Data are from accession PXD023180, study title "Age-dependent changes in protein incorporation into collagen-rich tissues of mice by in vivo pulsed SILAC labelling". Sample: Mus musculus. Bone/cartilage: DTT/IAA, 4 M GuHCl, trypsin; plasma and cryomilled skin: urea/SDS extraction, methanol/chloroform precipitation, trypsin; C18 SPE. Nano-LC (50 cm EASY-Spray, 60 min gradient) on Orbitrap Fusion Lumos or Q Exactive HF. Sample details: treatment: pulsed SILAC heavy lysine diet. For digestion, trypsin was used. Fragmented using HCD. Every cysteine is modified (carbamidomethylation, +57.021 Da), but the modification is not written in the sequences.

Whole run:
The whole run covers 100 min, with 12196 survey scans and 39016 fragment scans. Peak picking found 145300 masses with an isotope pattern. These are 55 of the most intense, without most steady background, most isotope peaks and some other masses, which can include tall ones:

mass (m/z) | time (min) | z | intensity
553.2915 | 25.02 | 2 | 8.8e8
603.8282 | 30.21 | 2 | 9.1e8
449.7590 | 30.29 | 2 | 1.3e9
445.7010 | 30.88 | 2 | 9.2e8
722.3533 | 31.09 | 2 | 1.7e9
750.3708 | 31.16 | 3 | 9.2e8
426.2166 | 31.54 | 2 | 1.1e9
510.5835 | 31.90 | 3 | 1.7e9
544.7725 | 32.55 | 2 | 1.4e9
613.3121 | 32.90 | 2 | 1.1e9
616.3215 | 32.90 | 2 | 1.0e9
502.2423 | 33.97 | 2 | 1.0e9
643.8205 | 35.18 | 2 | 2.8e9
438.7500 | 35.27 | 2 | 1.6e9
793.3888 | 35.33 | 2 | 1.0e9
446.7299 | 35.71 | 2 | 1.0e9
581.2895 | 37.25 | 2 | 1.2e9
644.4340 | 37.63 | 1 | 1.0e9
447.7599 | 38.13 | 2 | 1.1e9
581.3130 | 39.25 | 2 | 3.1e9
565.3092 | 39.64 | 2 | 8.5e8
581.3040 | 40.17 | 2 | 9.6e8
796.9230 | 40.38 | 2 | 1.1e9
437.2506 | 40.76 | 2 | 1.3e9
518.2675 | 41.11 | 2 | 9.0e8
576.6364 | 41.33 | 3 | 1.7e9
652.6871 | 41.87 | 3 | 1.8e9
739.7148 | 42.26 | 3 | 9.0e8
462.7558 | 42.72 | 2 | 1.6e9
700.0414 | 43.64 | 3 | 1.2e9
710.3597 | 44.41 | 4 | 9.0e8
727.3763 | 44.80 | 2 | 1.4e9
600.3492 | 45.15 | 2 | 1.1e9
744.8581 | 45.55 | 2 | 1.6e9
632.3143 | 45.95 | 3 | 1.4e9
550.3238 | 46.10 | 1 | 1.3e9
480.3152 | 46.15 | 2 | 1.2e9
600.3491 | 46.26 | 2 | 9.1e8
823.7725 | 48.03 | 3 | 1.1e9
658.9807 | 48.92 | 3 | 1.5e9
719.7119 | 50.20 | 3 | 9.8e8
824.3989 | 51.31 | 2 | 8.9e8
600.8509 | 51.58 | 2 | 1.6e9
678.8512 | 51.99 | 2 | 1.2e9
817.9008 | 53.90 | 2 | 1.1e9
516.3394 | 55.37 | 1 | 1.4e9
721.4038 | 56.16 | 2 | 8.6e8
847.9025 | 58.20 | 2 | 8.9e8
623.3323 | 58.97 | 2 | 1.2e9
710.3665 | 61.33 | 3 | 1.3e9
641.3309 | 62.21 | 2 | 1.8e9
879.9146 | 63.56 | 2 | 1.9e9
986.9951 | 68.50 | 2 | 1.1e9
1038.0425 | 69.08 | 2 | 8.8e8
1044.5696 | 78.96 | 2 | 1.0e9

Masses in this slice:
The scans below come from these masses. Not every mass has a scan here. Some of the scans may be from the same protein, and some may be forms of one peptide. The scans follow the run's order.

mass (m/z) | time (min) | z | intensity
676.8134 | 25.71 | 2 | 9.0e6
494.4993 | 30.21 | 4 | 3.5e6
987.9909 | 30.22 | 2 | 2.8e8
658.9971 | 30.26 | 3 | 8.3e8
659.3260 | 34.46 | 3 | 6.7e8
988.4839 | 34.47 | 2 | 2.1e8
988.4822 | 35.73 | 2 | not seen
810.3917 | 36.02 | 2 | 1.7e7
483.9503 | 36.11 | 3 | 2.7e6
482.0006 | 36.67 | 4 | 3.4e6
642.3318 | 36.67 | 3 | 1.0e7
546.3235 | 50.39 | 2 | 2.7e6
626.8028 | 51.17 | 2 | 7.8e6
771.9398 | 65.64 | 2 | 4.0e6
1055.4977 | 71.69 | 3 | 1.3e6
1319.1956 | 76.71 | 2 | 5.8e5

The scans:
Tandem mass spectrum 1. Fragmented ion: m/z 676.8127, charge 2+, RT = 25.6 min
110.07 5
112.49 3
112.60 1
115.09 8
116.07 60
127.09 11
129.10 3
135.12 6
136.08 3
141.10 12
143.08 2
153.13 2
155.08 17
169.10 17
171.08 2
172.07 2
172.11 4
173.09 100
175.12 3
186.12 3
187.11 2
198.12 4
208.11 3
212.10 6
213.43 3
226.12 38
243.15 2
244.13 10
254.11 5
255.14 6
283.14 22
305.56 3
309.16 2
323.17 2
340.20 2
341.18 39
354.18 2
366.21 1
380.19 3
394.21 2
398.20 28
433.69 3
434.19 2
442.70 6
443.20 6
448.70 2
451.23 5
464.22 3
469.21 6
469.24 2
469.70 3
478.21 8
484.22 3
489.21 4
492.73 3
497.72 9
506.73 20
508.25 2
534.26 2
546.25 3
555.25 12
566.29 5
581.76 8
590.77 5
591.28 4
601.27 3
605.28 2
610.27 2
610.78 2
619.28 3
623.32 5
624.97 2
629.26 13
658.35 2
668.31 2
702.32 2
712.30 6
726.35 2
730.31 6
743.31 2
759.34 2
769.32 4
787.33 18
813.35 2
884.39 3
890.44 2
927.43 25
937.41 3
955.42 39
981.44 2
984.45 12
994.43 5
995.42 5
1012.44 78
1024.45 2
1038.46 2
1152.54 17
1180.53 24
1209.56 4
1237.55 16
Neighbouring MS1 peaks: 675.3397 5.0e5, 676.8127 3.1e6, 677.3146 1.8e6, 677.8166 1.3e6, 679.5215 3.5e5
Annotation:
y1 +P: 116.07
y2 +G: 173.09
y3 +A: 244.13
y4 +P: 341.18
y5 +G: 398.20
y6 +A: 469.24
y7 +P: 566.29
y8 +G: 623.32
y13^2: 591.28
b2 +NG: 172.07
b4 +DR: 443.20
b6 +GE: 629.26
b7 +T: 730.31
b8 +G: 787.33
b9 +P: 884.39
b9^2: 442.70
b10 +A: 955.42
b10^2: 478.21
b11 +G: 1012.44
b11^2: 506.73
b12^2 +P: 555.25
b13 +A: 1180.53
b13^2: 590.77
b14 +G: 1237.55
b14^2: 619.28
y2-H2O: 155.08
y3-H2O: 226.12
y4-H2O: 323.17
b7-H2O: 712.30
b8-H2O: 769.32
b9-H2O^2: 433.69
b10-H2O: 937.41
b10-H2O^2: 469.21
b10-NH3^2: 469.70
b11-H2O: 994.43
b11-NH3: 995.42
b11-H2O^2: 497.72
b12-H2O^2: 546.25
b13-H2O^2: 581.76
b14-H2O^2: 610.27
a6: 601.27
a7: 702.32
a8: 759.34
a10: 927.43
a11: 984.45
a13: 1152.54
a14: 1209.56
int PA-CO: 141.10
int PA: 169.10
int GPAG: 283.14
int PAGPA: 394.21
int PAGPAG: 451.23
b14-H2O^2 isotope: 610.78
Peptide: NGDRGETGPAGPAGP, high, 99%

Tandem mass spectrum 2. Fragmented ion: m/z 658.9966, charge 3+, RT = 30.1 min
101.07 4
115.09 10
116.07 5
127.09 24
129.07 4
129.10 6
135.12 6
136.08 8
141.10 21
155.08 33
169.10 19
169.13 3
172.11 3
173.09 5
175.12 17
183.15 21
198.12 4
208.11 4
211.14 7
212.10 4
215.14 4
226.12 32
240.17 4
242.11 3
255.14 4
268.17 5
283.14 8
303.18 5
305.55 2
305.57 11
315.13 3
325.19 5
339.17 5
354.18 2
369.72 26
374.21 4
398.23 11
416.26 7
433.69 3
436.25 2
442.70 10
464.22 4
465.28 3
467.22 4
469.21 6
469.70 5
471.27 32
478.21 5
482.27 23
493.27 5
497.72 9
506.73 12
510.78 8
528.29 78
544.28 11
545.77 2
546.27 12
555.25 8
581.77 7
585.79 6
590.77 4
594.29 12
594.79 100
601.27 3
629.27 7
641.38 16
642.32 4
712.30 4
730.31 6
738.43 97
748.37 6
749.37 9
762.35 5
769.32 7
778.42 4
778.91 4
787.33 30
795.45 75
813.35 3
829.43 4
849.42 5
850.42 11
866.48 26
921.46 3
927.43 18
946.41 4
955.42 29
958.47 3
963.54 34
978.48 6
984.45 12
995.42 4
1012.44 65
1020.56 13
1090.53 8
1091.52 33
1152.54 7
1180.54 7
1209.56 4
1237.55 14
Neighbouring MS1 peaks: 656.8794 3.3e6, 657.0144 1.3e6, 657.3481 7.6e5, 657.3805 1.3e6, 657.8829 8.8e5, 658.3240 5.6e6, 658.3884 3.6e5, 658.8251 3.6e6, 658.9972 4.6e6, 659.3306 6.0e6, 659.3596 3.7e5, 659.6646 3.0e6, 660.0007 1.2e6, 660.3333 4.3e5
Relative to scan 1, this peptide measures about 622.36 Da heavier. Shared peaks include scan 1's b10, b10^2, b11, b11^2, b12^2, b13, b13^2 and b14. Shifted by that mass: scan 1's y1 to 738.43 (y8 here), y2 to 795.45 (y9 here), y3 to 866.48 (y10 here), y4 to 963.54 (y11 here), y5 to 1020.56 (y12 here).
Annotation:
y1 +R: 175.12
y3 +GA: 303.18
y4 +A: 374.21
y5 +P: 471.27
y6 +G: 528.29
y7 +I: 641.38
y8 +P: 738.43
y8^2: 369.72
y9 +G: 795.45
y9^2: 398.23
y10 +A: 866.48
y11 +P: 963.54
y11^2: 482.27
y12 +G: 1020.56
y12^2: 510.78
b6: 629.27
b7 +T: 730.31
b8 +G: 787.33
b9^2 +P: 442.70
b10 +A: 955.42
b10^2: 478.21
b11 +G: 1012.44
b11^2: 506.73
b12^2 +P: 555.25
b13 +A: 1180.54
b13^2: 590.77
b14 +G: 1237.55
y9-NH3: 778.42
b7-H2O: 712.30
b8-H2O: 769.32
b9-H2O^2: 433.69
b10-H2O^2: 469.21
b10-NH3^2: 469.70
b11-NH3: 995.42
b11-H2O^2: 497.72
b13-H2O^2: 581.77
a6: 601.27
a10: 927.43
a11: 984.45
a13: 1152.54
a14: 1209.56
int AG-CO: 101.07
int GP-CO: 127.09
int AG: 129.07
int PA-CO: 141.10
int GP: 155.08
int PA: 169.10
int PI-CO: 183.15
int PI: 211.14
int GPA: 226.12
int GPI: 268.17
int GPAG: 283.14
int GPIG: 325.19
int PAGPI: 436.25
int PAGPIG: 493.27
Peptide: NGDRGETGPAGPAGPIGPAGAR, high, 99%

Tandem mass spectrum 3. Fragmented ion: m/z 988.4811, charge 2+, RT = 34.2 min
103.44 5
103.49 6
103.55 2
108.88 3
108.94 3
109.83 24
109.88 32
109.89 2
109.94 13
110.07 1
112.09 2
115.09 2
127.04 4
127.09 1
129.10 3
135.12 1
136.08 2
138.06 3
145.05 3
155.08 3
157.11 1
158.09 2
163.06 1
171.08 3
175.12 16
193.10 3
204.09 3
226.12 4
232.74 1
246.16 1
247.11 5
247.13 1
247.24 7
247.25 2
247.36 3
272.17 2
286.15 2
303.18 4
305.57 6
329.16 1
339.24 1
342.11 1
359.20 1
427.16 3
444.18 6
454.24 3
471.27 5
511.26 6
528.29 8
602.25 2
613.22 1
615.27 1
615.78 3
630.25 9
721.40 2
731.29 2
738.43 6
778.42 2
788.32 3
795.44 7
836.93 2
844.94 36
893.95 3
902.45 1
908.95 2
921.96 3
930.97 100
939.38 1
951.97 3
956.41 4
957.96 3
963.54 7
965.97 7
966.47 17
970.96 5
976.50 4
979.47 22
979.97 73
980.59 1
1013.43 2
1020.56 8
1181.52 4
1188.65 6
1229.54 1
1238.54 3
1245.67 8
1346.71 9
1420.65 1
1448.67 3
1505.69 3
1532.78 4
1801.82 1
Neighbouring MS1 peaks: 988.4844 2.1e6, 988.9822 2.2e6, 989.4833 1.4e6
Compared with scan 2, the neutral mass is about 0.98 Da heavier. Recurring here: scan 2's y1, y3, y5, y6, y8, y9, y11 and y12. Shifted by that mass: scan 2's b6 to 630.25, b7 to 731.29, b8 to 788.32, b10 to 956.41, b11 to 1013.43.
Annotation:
y1 +R: 175.12
y2 +A: 246.16
y3 +G: 303.18
y5 +PA: 471.27
y6 +G: 528.29
y8 +PI: 738.43
y9 +G: 795.44
y11 +PA: 963.54
y12 +G: 1020.56
y14 +PA: 1188.65
y15 +G: 1245.67
y16 +T: 1346.71
y18 +GE: 1532.78
y19^2 +R: 844.94
y20^2 +D: 902.45
y21^2 +G: 930.97
b4: 444.18
b6 +GE: 630.25
b7 +T: 731.29
b8 +G: 788.32
b10 +PA: 956.41
b11 +G: 1013.43
b13 +PA: 1181.52
b14 +G: 1238.54
b16 +PI: 1448.67
b17 +G: 1505.69
y1-H2O: 157.11
y1-NH3: 158.09
y3-NH3: 286.15
y5-NH3: 454.24
y6-NH3: 511.26
y8-NH3: 721.40
y9-NH3: 778.42
y20-NH3^2: 893.95
y21-H2O^2: 921.96
b4-NH3: 427.16
b6-NH3: 613.22
b10-NH3: 939.38
a6: 602.25
precursor-H2O^2: 979.47
precursor-NH3^2: 979.97
int GP-CO: 127.09
int GP: 155.08
int GPA: 226.12
int GDR: 329.16
immonium R-NH3: 112.09
Peptide: N(deam)GDRGETGPAGPAGPIGPAGAR, high, 99%

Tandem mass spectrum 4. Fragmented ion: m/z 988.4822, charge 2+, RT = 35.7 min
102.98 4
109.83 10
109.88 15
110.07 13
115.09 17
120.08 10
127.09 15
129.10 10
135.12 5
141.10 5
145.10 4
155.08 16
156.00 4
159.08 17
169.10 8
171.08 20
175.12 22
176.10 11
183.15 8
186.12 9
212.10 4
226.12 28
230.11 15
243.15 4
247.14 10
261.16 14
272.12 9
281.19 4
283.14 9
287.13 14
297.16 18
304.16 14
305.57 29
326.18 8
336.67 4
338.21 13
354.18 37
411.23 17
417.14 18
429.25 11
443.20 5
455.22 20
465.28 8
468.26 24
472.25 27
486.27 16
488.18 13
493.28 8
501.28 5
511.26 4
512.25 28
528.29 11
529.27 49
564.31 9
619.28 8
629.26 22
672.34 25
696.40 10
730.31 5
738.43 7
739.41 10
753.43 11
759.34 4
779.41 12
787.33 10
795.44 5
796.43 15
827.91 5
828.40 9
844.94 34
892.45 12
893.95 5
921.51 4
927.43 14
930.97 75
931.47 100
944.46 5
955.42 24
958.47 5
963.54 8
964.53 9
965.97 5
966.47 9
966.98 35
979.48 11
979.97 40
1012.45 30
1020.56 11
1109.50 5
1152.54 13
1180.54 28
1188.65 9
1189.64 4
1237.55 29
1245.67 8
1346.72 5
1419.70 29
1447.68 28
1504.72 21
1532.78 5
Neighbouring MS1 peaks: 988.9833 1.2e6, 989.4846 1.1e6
Relative to scan 2, this peptide measures about 0.98 Da heavier. Recurring here: that scan's b6, b7, b8, b10, b11, b13 and b14. Shifted by that mass: scan 2's y1 to 176.10, y3 to 304.16, y5 to 472.25, y6 to 529.27, y8 to 739.41.
Annotation:
y1 +R(cit): 176.10
y2 +A: 247.14
y3 +G: 304.16
y5 +PA: 472.25
y6 +G: 529.27
y8 +PI: 739.41
y9 +G: 796.43
y11 +PA: 964.53
y14 +PAG: 1189.64
y21^2: 931.47
b4: 443.20
b6 +GE: 629.26
b7 +T: 730.31
b8 +G: 787.33
b10 +PA: 955.42
b11 +G: 1012.45
b12 +P: 1109.50
b13 +A: 1180.54
b14 +G: 1237.55
b14^2: 619.28
b16 +PI: 1447.68
b17 +G: 1504.72
y1-NH3: 159.08
y2-NH3: 230.11
y3-NH3: 287.13
y5-NH3: 455.22
y6-NH3: 512.25
y9-NH3: 779.41
y20-H2O^2: 893.95
b19-H2O^2: 827.91
b19-NH3^2: 828.40
a8: 759.34
a10: 927.43
a13: 1152.54
a16: 1419.70
precursor-H2O^2: 979.48
precursor-NH3^2: 979.97
int GP-CO: 127.09
int PA-CO: 141.10
int GP: 155.08
int PA: 169.10
int GPA: 226.12
int GPAG: 283.14
int AGPA: 297.16
int PAGPIG: 493.28
Peptide: NGDRGETGPAGPAGPIGPAGAR(cit), fairly high, 90%

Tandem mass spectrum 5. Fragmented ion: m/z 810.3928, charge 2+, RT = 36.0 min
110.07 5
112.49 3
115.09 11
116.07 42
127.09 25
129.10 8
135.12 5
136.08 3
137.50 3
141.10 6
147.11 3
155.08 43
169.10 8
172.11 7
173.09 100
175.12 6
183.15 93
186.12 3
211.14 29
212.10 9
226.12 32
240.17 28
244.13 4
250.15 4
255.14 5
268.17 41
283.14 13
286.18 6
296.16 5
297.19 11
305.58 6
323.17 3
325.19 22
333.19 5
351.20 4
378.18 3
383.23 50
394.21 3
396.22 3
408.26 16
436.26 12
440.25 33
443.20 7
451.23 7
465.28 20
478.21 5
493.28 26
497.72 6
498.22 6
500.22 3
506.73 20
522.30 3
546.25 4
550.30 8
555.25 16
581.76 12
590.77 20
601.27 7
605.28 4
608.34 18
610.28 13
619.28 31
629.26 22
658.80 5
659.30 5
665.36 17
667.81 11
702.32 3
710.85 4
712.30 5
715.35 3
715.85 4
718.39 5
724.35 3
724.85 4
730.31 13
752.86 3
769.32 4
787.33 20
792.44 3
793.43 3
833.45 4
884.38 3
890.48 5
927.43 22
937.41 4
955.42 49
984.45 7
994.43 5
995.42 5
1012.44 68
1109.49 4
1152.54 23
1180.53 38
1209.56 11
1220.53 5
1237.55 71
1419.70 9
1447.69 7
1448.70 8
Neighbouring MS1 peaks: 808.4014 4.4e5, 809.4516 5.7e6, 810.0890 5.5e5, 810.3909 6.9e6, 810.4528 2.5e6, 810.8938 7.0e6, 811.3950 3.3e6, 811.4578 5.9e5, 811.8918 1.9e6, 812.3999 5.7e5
Relative to scan 1, the neutral mass is about 267.16 Da heavier. Recurring here: that scan's b11^2, b12^2, b13, b13^2, b14, b14^2, y1 and y2. Moved by the same mass: scan 1's y4 to 608.34 (y7 here), y5 to 665.36 (y8 here), y7 to 833.45 (y10 here), y8 to 890.48 (y11 here).
Annotation:
y1 +P: 116.07
y2 +G: 173.09
y3 +I: 286.18
y4 +P: 383.23
y5 +G: 440.25
y7 +PA: 608.34
y8 +G: 665.36
y10 +PA: 833.45
y11 +G: 890.48
b4: 443.20
b5 +G: 500.22
b6 +E: 629.26
b7 +T: 730.31
b8 +G: 787.33
b9 +P: 884.38
b10 +A: 955.42
b10^2: 478.21
b11 +G: 1012.44
b11^2: 506.73
b12 +P: 1109.49
b12^2: 555.25
b13 +A: 1180.53
b13^2: 590.77
b14 +G: 1237.55
b14^2: 619.28
b15^2 +P: 667.81
b16 +I: 1447.69
b16^2: 724.35
b17^2 +G: 752.86
y2-H2O: 155.08
y3-H2O: 268.17
b7-H2O: 712.30
b8-H2O: 769.32
b10-H2O: 937.41
b11-H2O: 994.43
b11-NH3: 995.42
b11-H2O^2: 497.72
b12-H2O^2: 546.25
b13-H2O^2: 581.76
b14-NH3: 1220.53
b14-H2O^2: 610.28
b15-H2O^2: 658.80
b16-H2O^2: 715.35
a6: 601.27
a7: 702.32
a10: 927.43
a11: 984.45
a13: 1152.54
a14: 1209.56
a16: 1419.70
int PA-CO: 141.10
int PA: 169.10
int PI-CO: 183.15
int PI: 211.14
int GPA: 226.12
int GPAG: 283.14
int PAGP: 323.17
int GPIG: 325.19
int PAGPA: 394.21
int PAGPI: 436.26
int PAGPAG: 451.23
int PAGPIG: 493.28
b11-H2O^2 isotope: 498.22
b15-H2O^2 isotope: 659.30
b16-H2O^2 isotope: 715.85
b16^2 isotope: 724.85
b16 isotope: 1448.70
Peptide: NGDRGETGPAGPAGPIGP, high, 99%

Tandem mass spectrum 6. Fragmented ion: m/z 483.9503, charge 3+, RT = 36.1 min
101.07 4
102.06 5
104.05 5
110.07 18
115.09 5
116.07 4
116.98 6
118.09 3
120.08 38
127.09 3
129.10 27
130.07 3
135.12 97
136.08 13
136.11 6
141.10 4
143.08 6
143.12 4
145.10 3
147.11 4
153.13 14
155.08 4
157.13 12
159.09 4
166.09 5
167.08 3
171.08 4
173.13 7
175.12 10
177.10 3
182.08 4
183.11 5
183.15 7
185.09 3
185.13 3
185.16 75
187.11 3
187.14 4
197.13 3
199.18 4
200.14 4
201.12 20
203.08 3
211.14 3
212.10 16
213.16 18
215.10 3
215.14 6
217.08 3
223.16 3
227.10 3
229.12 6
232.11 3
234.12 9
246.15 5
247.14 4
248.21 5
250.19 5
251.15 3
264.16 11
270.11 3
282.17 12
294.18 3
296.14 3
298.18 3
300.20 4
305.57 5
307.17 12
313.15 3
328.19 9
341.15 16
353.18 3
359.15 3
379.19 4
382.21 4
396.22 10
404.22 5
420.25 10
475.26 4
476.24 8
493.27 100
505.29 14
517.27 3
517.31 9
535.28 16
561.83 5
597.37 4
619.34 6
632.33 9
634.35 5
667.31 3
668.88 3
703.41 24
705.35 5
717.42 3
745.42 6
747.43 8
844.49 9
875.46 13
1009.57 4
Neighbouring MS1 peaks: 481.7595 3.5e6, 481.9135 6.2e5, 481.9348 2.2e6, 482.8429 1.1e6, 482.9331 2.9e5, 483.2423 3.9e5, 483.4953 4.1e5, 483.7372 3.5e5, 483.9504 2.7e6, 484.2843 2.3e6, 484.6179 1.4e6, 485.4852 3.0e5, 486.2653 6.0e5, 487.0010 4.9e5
Annotation:
y1 +K(+6): 153.13
y2 +E: 282.17
y3 +N: 396.22
y4 +P: 493.27
y4^2: 247.14
y6 +PI: 703.41
y8 +GD: 875.46
y9 +K(+6): 1009.57
y9^2: 505.29
y10^2 +I: 561.83
y11^2 +D: 619.34
y12^2 +V: 668.88
b2 +LV: 213.16
b3 +D: 328.19
b7: 747.43
b8 +P: 844.49
y1-H2O: 135.12
y1-NH3: 136.11
y2-H2O: 264.16
y3-NH3: 379.19
y4-H2O: 475.26
y4-NH3: 476.24
a2: 185.16
int GDP: 270.11
int K(+6)GD: 307.17
int PNE: 341.15
int K(+6)GDP: 404.22
int DIK(+6)G: 420.25
immonium E: 102.06
Peptide: LVDIK(+6)GDPIPNEK(+6), high, 99%

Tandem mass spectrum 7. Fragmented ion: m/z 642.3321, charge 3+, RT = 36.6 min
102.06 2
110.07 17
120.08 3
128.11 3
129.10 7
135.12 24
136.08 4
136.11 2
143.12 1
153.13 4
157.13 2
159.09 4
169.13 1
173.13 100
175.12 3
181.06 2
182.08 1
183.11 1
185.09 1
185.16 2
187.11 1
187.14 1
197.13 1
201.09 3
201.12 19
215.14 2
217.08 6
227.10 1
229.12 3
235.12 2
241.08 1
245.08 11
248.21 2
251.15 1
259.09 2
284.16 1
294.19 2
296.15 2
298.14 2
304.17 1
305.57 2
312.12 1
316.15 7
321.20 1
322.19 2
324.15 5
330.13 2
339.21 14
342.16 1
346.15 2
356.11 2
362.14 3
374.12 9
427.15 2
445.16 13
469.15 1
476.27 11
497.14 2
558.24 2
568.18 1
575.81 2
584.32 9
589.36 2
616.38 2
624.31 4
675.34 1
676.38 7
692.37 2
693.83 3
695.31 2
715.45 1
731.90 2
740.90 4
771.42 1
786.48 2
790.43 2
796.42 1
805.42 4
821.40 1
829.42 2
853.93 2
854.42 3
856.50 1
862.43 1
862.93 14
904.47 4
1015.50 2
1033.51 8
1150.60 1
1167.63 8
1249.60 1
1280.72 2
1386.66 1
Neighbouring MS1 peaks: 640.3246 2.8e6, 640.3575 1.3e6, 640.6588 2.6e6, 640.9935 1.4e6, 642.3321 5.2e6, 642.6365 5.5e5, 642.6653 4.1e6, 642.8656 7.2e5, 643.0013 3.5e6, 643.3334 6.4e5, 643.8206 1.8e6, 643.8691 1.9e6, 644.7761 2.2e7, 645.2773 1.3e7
Annotation:
y1 +K(+6): 153.13
y2 +W: 339.21
y3 +H: 476.27
y4 +I: 589.36
y5 +S: 676.38
y6 +N: 790.43
y7 +N: 904.47
y8 +E: 1033.51
y9 +K(+6): 1167.63
y9^2: 584.32
y10 +I: 1280.72
y12^2 +EA: 740.90
y13^2 +E: 805.42
y14^2 +D: 862.93
b2 +SL: 201.12
b3 +D: 316.15
b11: 1249.60
y1-H2O: 135.12
y1-NH3: 136.11
y2-H2O: 321.20
y2-NH3: 322.19
y8-H2O: 1015.50
y9-NH3: 1150.60
y9-NH3^2: 575.81
y12-H2O^2: 731.90
y13-H2O^2: 796.42
y14-H2O^2: 853.93
y14-NH3^2: 854.42
b2-H2O: 183.11
b3-H2O: 298.14
a2: 173.13
int EA: 201.09
int DE-CO: 217.08
int LD: 229.12
int EE-H2O: 241.08
int DE: 245.08
int IK(+6): 248.21
int IH: 251.15
int EE: 259.09
int HW-CO: 296.15
int EEA-H2O: 312.12
int HW: 324.15
int EEA: 330.13
int DEE-H2O: 356.11
int DEE: 374.12
int DEEA: 445.16
immonium E: 102.06
immonium H: 110.07
immonium W: 159.09
Peptide: SLDEEAIK(+6)ENNSIHWK(+6), high, 99%

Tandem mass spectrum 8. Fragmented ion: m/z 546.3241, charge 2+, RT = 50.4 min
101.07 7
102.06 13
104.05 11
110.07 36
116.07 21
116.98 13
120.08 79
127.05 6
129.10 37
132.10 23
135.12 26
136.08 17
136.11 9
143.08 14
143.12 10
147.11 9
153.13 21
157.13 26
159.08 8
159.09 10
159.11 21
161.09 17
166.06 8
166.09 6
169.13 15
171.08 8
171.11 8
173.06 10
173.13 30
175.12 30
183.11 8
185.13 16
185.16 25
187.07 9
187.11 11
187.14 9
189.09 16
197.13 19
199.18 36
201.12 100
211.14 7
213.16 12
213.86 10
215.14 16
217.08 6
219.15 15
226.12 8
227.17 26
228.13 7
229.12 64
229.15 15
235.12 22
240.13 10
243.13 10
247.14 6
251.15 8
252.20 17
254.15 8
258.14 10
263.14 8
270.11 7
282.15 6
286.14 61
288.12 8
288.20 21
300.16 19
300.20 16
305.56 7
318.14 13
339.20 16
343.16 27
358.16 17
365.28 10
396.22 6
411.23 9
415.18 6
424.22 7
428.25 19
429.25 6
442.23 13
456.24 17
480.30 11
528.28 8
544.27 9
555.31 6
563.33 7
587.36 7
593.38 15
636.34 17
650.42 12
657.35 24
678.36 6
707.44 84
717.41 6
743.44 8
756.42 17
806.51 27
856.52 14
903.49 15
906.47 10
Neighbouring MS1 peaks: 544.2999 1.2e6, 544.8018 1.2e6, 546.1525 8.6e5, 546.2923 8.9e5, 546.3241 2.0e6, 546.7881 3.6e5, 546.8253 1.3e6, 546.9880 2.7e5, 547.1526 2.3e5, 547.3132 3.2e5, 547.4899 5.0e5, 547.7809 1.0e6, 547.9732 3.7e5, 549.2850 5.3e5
Annotation:
y1 +K(+6): 153.13
y2 +V: 252.20
y3 +I: 365.28
y6 +GLD: 650.42
y7 +G: 707.44
y8 +V: 806.51
b2 +GD: 173.06
b3 +L: 286.14
b5 +VG: 442.23
y1-H2O: 135.12
y1-NH3: 136.11
b5-H2O: 424.22
a3: 258.14
Peptide: GDLVGGLDIVK(+6), high, 99%

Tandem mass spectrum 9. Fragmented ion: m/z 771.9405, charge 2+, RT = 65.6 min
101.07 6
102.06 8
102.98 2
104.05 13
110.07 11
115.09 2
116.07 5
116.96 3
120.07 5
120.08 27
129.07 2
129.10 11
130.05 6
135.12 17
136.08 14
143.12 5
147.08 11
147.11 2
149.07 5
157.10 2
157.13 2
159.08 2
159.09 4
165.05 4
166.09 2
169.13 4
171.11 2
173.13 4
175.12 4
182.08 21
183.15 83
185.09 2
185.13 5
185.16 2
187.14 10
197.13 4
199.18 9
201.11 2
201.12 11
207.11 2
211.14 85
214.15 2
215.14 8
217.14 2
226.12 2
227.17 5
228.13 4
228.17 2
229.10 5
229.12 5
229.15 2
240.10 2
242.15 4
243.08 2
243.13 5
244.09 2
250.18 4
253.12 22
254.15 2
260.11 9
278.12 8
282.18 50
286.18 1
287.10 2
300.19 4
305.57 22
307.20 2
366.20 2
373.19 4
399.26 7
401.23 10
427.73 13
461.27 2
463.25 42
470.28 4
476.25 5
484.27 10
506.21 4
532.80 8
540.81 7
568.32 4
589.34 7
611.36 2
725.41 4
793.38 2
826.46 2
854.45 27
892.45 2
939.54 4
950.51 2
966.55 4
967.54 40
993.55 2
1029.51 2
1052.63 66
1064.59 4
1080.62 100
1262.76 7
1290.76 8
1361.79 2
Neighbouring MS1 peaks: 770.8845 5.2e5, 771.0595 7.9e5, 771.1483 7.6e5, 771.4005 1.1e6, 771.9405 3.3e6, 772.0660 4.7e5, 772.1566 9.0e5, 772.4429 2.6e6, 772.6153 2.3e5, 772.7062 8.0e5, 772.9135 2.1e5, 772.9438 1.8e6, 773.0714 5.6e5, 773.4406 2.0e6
Annotation:
y1 +Y: 182.08
y2 +A: 253.12
y3 +L: 366.20
y4 +P: 463.25
b3 +MLR: 401.23
b5 +PL: 611.36
b6 +N: 725.41
b7 +E: 854.45
b7^2: 427.73
b8 +L: 967.54
b8^2: 484.27
b9 +L: 1080.62
b9^2: 540.81
b10^2 +P: 589.34
b11 +L: 1290.76
b12 +A: 1361.79
b8-NH3: 950.51
a2: 217.14
a7: 826.46
a8: 939.54
a9: 1052.63
a11: 1262.76
int PLA: 282.18
immonium E: 102.06
immonium M: 104.05
immonium Y: 136.08
Peptide: MLRPLNELLPLAY, high, 99%

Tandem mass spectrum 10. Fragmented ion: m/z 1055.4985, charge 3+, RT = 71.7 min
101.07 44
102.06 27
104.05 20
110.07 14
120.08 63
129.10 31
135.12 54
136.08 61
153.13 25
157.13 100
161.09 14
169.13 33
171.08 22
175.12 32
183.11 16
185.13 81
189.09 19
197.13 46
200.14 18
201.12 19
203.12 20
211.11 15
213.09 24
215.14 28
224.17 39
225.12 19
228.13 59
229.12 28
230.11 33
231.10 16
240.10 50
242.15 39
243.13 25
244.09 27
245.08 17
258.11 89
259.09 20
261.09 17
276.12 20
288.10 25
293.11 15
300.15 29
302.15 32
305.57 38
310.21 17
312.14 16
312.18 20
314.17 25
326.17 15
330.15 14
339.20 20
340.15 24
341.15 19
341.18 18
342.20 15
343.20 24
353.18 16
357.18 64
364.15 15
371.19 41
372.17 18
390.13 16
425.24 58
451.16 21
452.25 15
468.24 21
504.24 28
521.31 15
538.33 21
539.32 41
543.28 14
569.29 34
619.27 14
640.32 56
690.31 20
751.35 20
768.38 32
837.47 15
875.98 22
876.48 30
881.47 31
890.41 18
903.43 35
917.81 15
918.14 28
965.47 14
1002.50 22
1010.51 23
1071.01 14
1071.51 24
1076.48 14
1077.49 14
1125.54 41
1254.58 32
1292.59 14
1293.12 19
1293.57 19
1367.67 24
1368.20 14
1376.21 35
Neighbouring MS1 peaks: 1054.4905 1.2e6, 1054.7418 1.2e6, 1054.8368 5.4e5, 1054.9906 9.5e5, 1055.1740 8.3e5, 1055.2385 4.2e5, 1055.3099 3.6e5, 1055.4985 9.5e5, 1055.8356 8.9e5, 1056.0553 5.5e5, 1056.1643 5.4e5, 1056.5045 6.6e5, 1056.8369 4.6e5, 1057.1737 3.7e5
Annotation:
y1 +K(+6): 153.13
y2 +A: 224.17
y3 +D: 339.20
y4 +E: 468.24
y5 +T: 569.29
y6 +A: 640.32
y7 +Q: 768.38
y8 +L: 881.47
y9 +E: 1010.51
y10 +D: 1125.54
y11 +E: 1254.58
y12 +L: 1367.67
b2 +AL: 185.13
b3 +E: 314.17
b5 +TQ: 543.28
y1-H2O: 135.12
y7-NH3: 751.35
b15-H2O^2: 890.41
a2: 157.13
int TQL: 343.20
int QLE-H2O: 353.18
int QLE: 371.19
int LEE: 372.17
int MEE: 390.13
immonium Q: 101.07
immonium E: 102.06
immonium M: 104.05
Peptide: ALETQMEEMK(+6)TQLEELEDELQATEDAK(+6), high, 99%

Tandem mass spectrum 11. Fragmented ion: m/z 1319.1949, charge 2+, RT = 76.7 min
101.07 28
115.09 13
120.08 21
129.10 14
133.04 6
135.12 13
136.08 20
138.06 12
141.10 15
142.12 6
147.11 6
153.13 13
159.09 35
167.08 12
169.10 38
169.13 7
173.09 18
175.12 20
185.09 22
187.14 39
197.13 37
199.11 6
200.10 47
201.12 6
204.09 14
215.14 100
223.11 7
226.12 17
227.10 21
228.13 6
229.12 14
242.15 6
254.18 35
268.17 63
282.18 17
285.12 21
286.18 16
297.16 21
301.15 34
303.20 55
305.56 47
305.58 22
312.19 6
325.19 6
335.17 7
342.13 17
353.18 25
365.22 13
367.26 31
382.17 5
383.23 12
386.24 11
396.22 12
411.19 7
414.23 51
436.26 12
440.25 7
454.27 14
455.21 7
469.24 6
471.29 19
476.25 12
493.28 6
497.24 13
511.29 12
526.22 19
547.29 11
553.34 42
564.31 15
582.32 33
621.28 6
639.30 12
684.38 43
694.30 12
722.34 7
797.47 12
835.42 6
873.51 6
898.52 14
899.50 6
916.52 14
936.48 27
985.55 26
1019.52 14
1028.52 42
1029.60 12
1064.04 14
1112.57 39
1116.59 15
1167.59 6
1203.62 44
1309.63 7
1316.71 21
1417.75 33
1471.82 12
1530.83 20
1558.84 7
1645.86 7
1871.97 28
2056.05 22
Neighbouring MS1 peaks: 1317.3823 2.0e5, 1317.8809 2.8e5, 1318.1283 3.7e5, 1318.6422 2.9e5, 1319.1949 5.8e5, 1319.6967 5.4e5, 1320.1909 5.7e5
Annotation:
y1 +K(+6): 153.13
y2 +T: 254.18
y3 +L: 367.26
y4 +W: 553.34
y5 +M: 684.38
y6 +I: 797.47
y7 +T: 898.52
y8 +S: 985.55
y9 +M: 1116.59
y10 +S: 1203.62
y11 +L: 1316.71
y12 +T: 1417.75
y13 +L: 1530.83
y14 +D: 1645.86
y16 +PE: 1871.97
y16^2: 936.48
y18 +PS: 2056.05
y18^2: 1028.52
y19^2 +A: 1064.04
y20^2 +P: 1112.57
b2 +LT: 215.14
b3 +A: 286.18
b4 +Q: 414.23
b5 +P: 511.29
b6 +A: 582.32
y1-H2O: 135.12
y18-H2O^2: 1019.52
y21-H2O^2: 1167.59
b2-H2O: 197.13
b3-H2O: 268.17
b4-H2O: 396.22
b5-H2O: 493.28
b6-H2O: 564.31
a2: 187.14
a4: 386.24
int PA-CO: 141.10
int PS-H2O: 167.08
int PA: 169.10
int TA: 173.09
int PS: 185.09
int PE-CO: 199.11
int AQ: 200.10
int LS: 201.12
int QP: 226.12
int PE: 227.10
int DL: 229.12
int AQP: 297.16
int TAQ: 301.15
int PED: 342.13
int PAPS: 353.18
int PSPE: 411.19
int PEDL: 455.21
int PSPED: 526.22
int PSPEDL: 639.30
immonium Q: 101.07
immonium W: 159.09
Peptide: LTAQPAPSPEDLTLSMSTIMWLTK(+6), fairly high, 90%

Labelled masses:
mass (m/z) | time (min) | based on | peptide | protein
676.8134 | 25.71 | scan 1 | NGDRGETGPAGPAGP | Col1a1
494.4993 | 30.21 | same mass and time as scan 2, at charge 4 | NGDRGETGPAGPAGPIGPAGAR | Col1a1
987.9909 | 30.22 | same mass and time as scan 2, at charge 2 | NGDRGETGPAGPAGPIGPAGAR | Col1a1
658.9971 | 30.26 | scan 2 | NGDRGETGPAGPAGPIGPAGAR | Col1a1
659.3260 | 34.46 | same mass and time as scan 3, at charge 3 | N(deam)GDRGETGPAGPAGPIGPAGAR | Col1a1
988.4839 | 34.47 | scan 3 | N(deam)GDRGETGPAGPAGPIGPAGAR | Col1a1
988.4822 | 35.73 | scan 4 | NGDRGETGPAGPAGPIGPAGAR(cit) | Col1a1
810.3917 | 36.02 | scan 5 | NGDRGETGPAGPAGPIGP | Col1a1
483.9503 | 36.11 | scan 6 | LVDIK(+6)GDPIPNEK(+6) | Mug1
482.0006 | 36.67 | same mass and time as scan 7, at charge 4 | SLDEEAIK(+6)ENNSIHWK(+6) | Mug1
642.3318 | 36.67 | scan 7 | SLDEEAIK(+6)ENNSIHWK(+6) | Mug1
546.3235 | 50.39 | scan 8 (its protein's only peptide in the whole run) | GDLVGGLDIVK(+6) | Glrx3 (rests on one peptide)
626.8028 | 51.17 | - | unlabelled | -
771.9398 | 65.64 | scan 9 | MLRPLNELLPLAY | Mug1
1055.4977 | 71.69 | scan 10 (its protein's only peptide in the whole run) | ALETQMEEMK(+6)TQLEELEDELQATEDAK(+6) | Myh11 (rests on one peptide)
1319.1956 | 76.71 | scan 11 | LTAQPAPSPEDLTLSMSTIMWLTK(+6) | Mug1

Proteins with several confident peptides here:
- Scans 1, 2, 3, 4 and 5: 3 peptides of Collagen alpha-1(I) chain (Col1a1, P11087). These scans cover residues 1052-1073 of its 1453 residues.
- Scans 6, 7, 9 and 11: 4 peptides of Murinoglobulin-1 (Mug1, P28665). These scans cover residues 154-166, 361-373, 1171-1186 and 1219-1242 of its 1476 residues.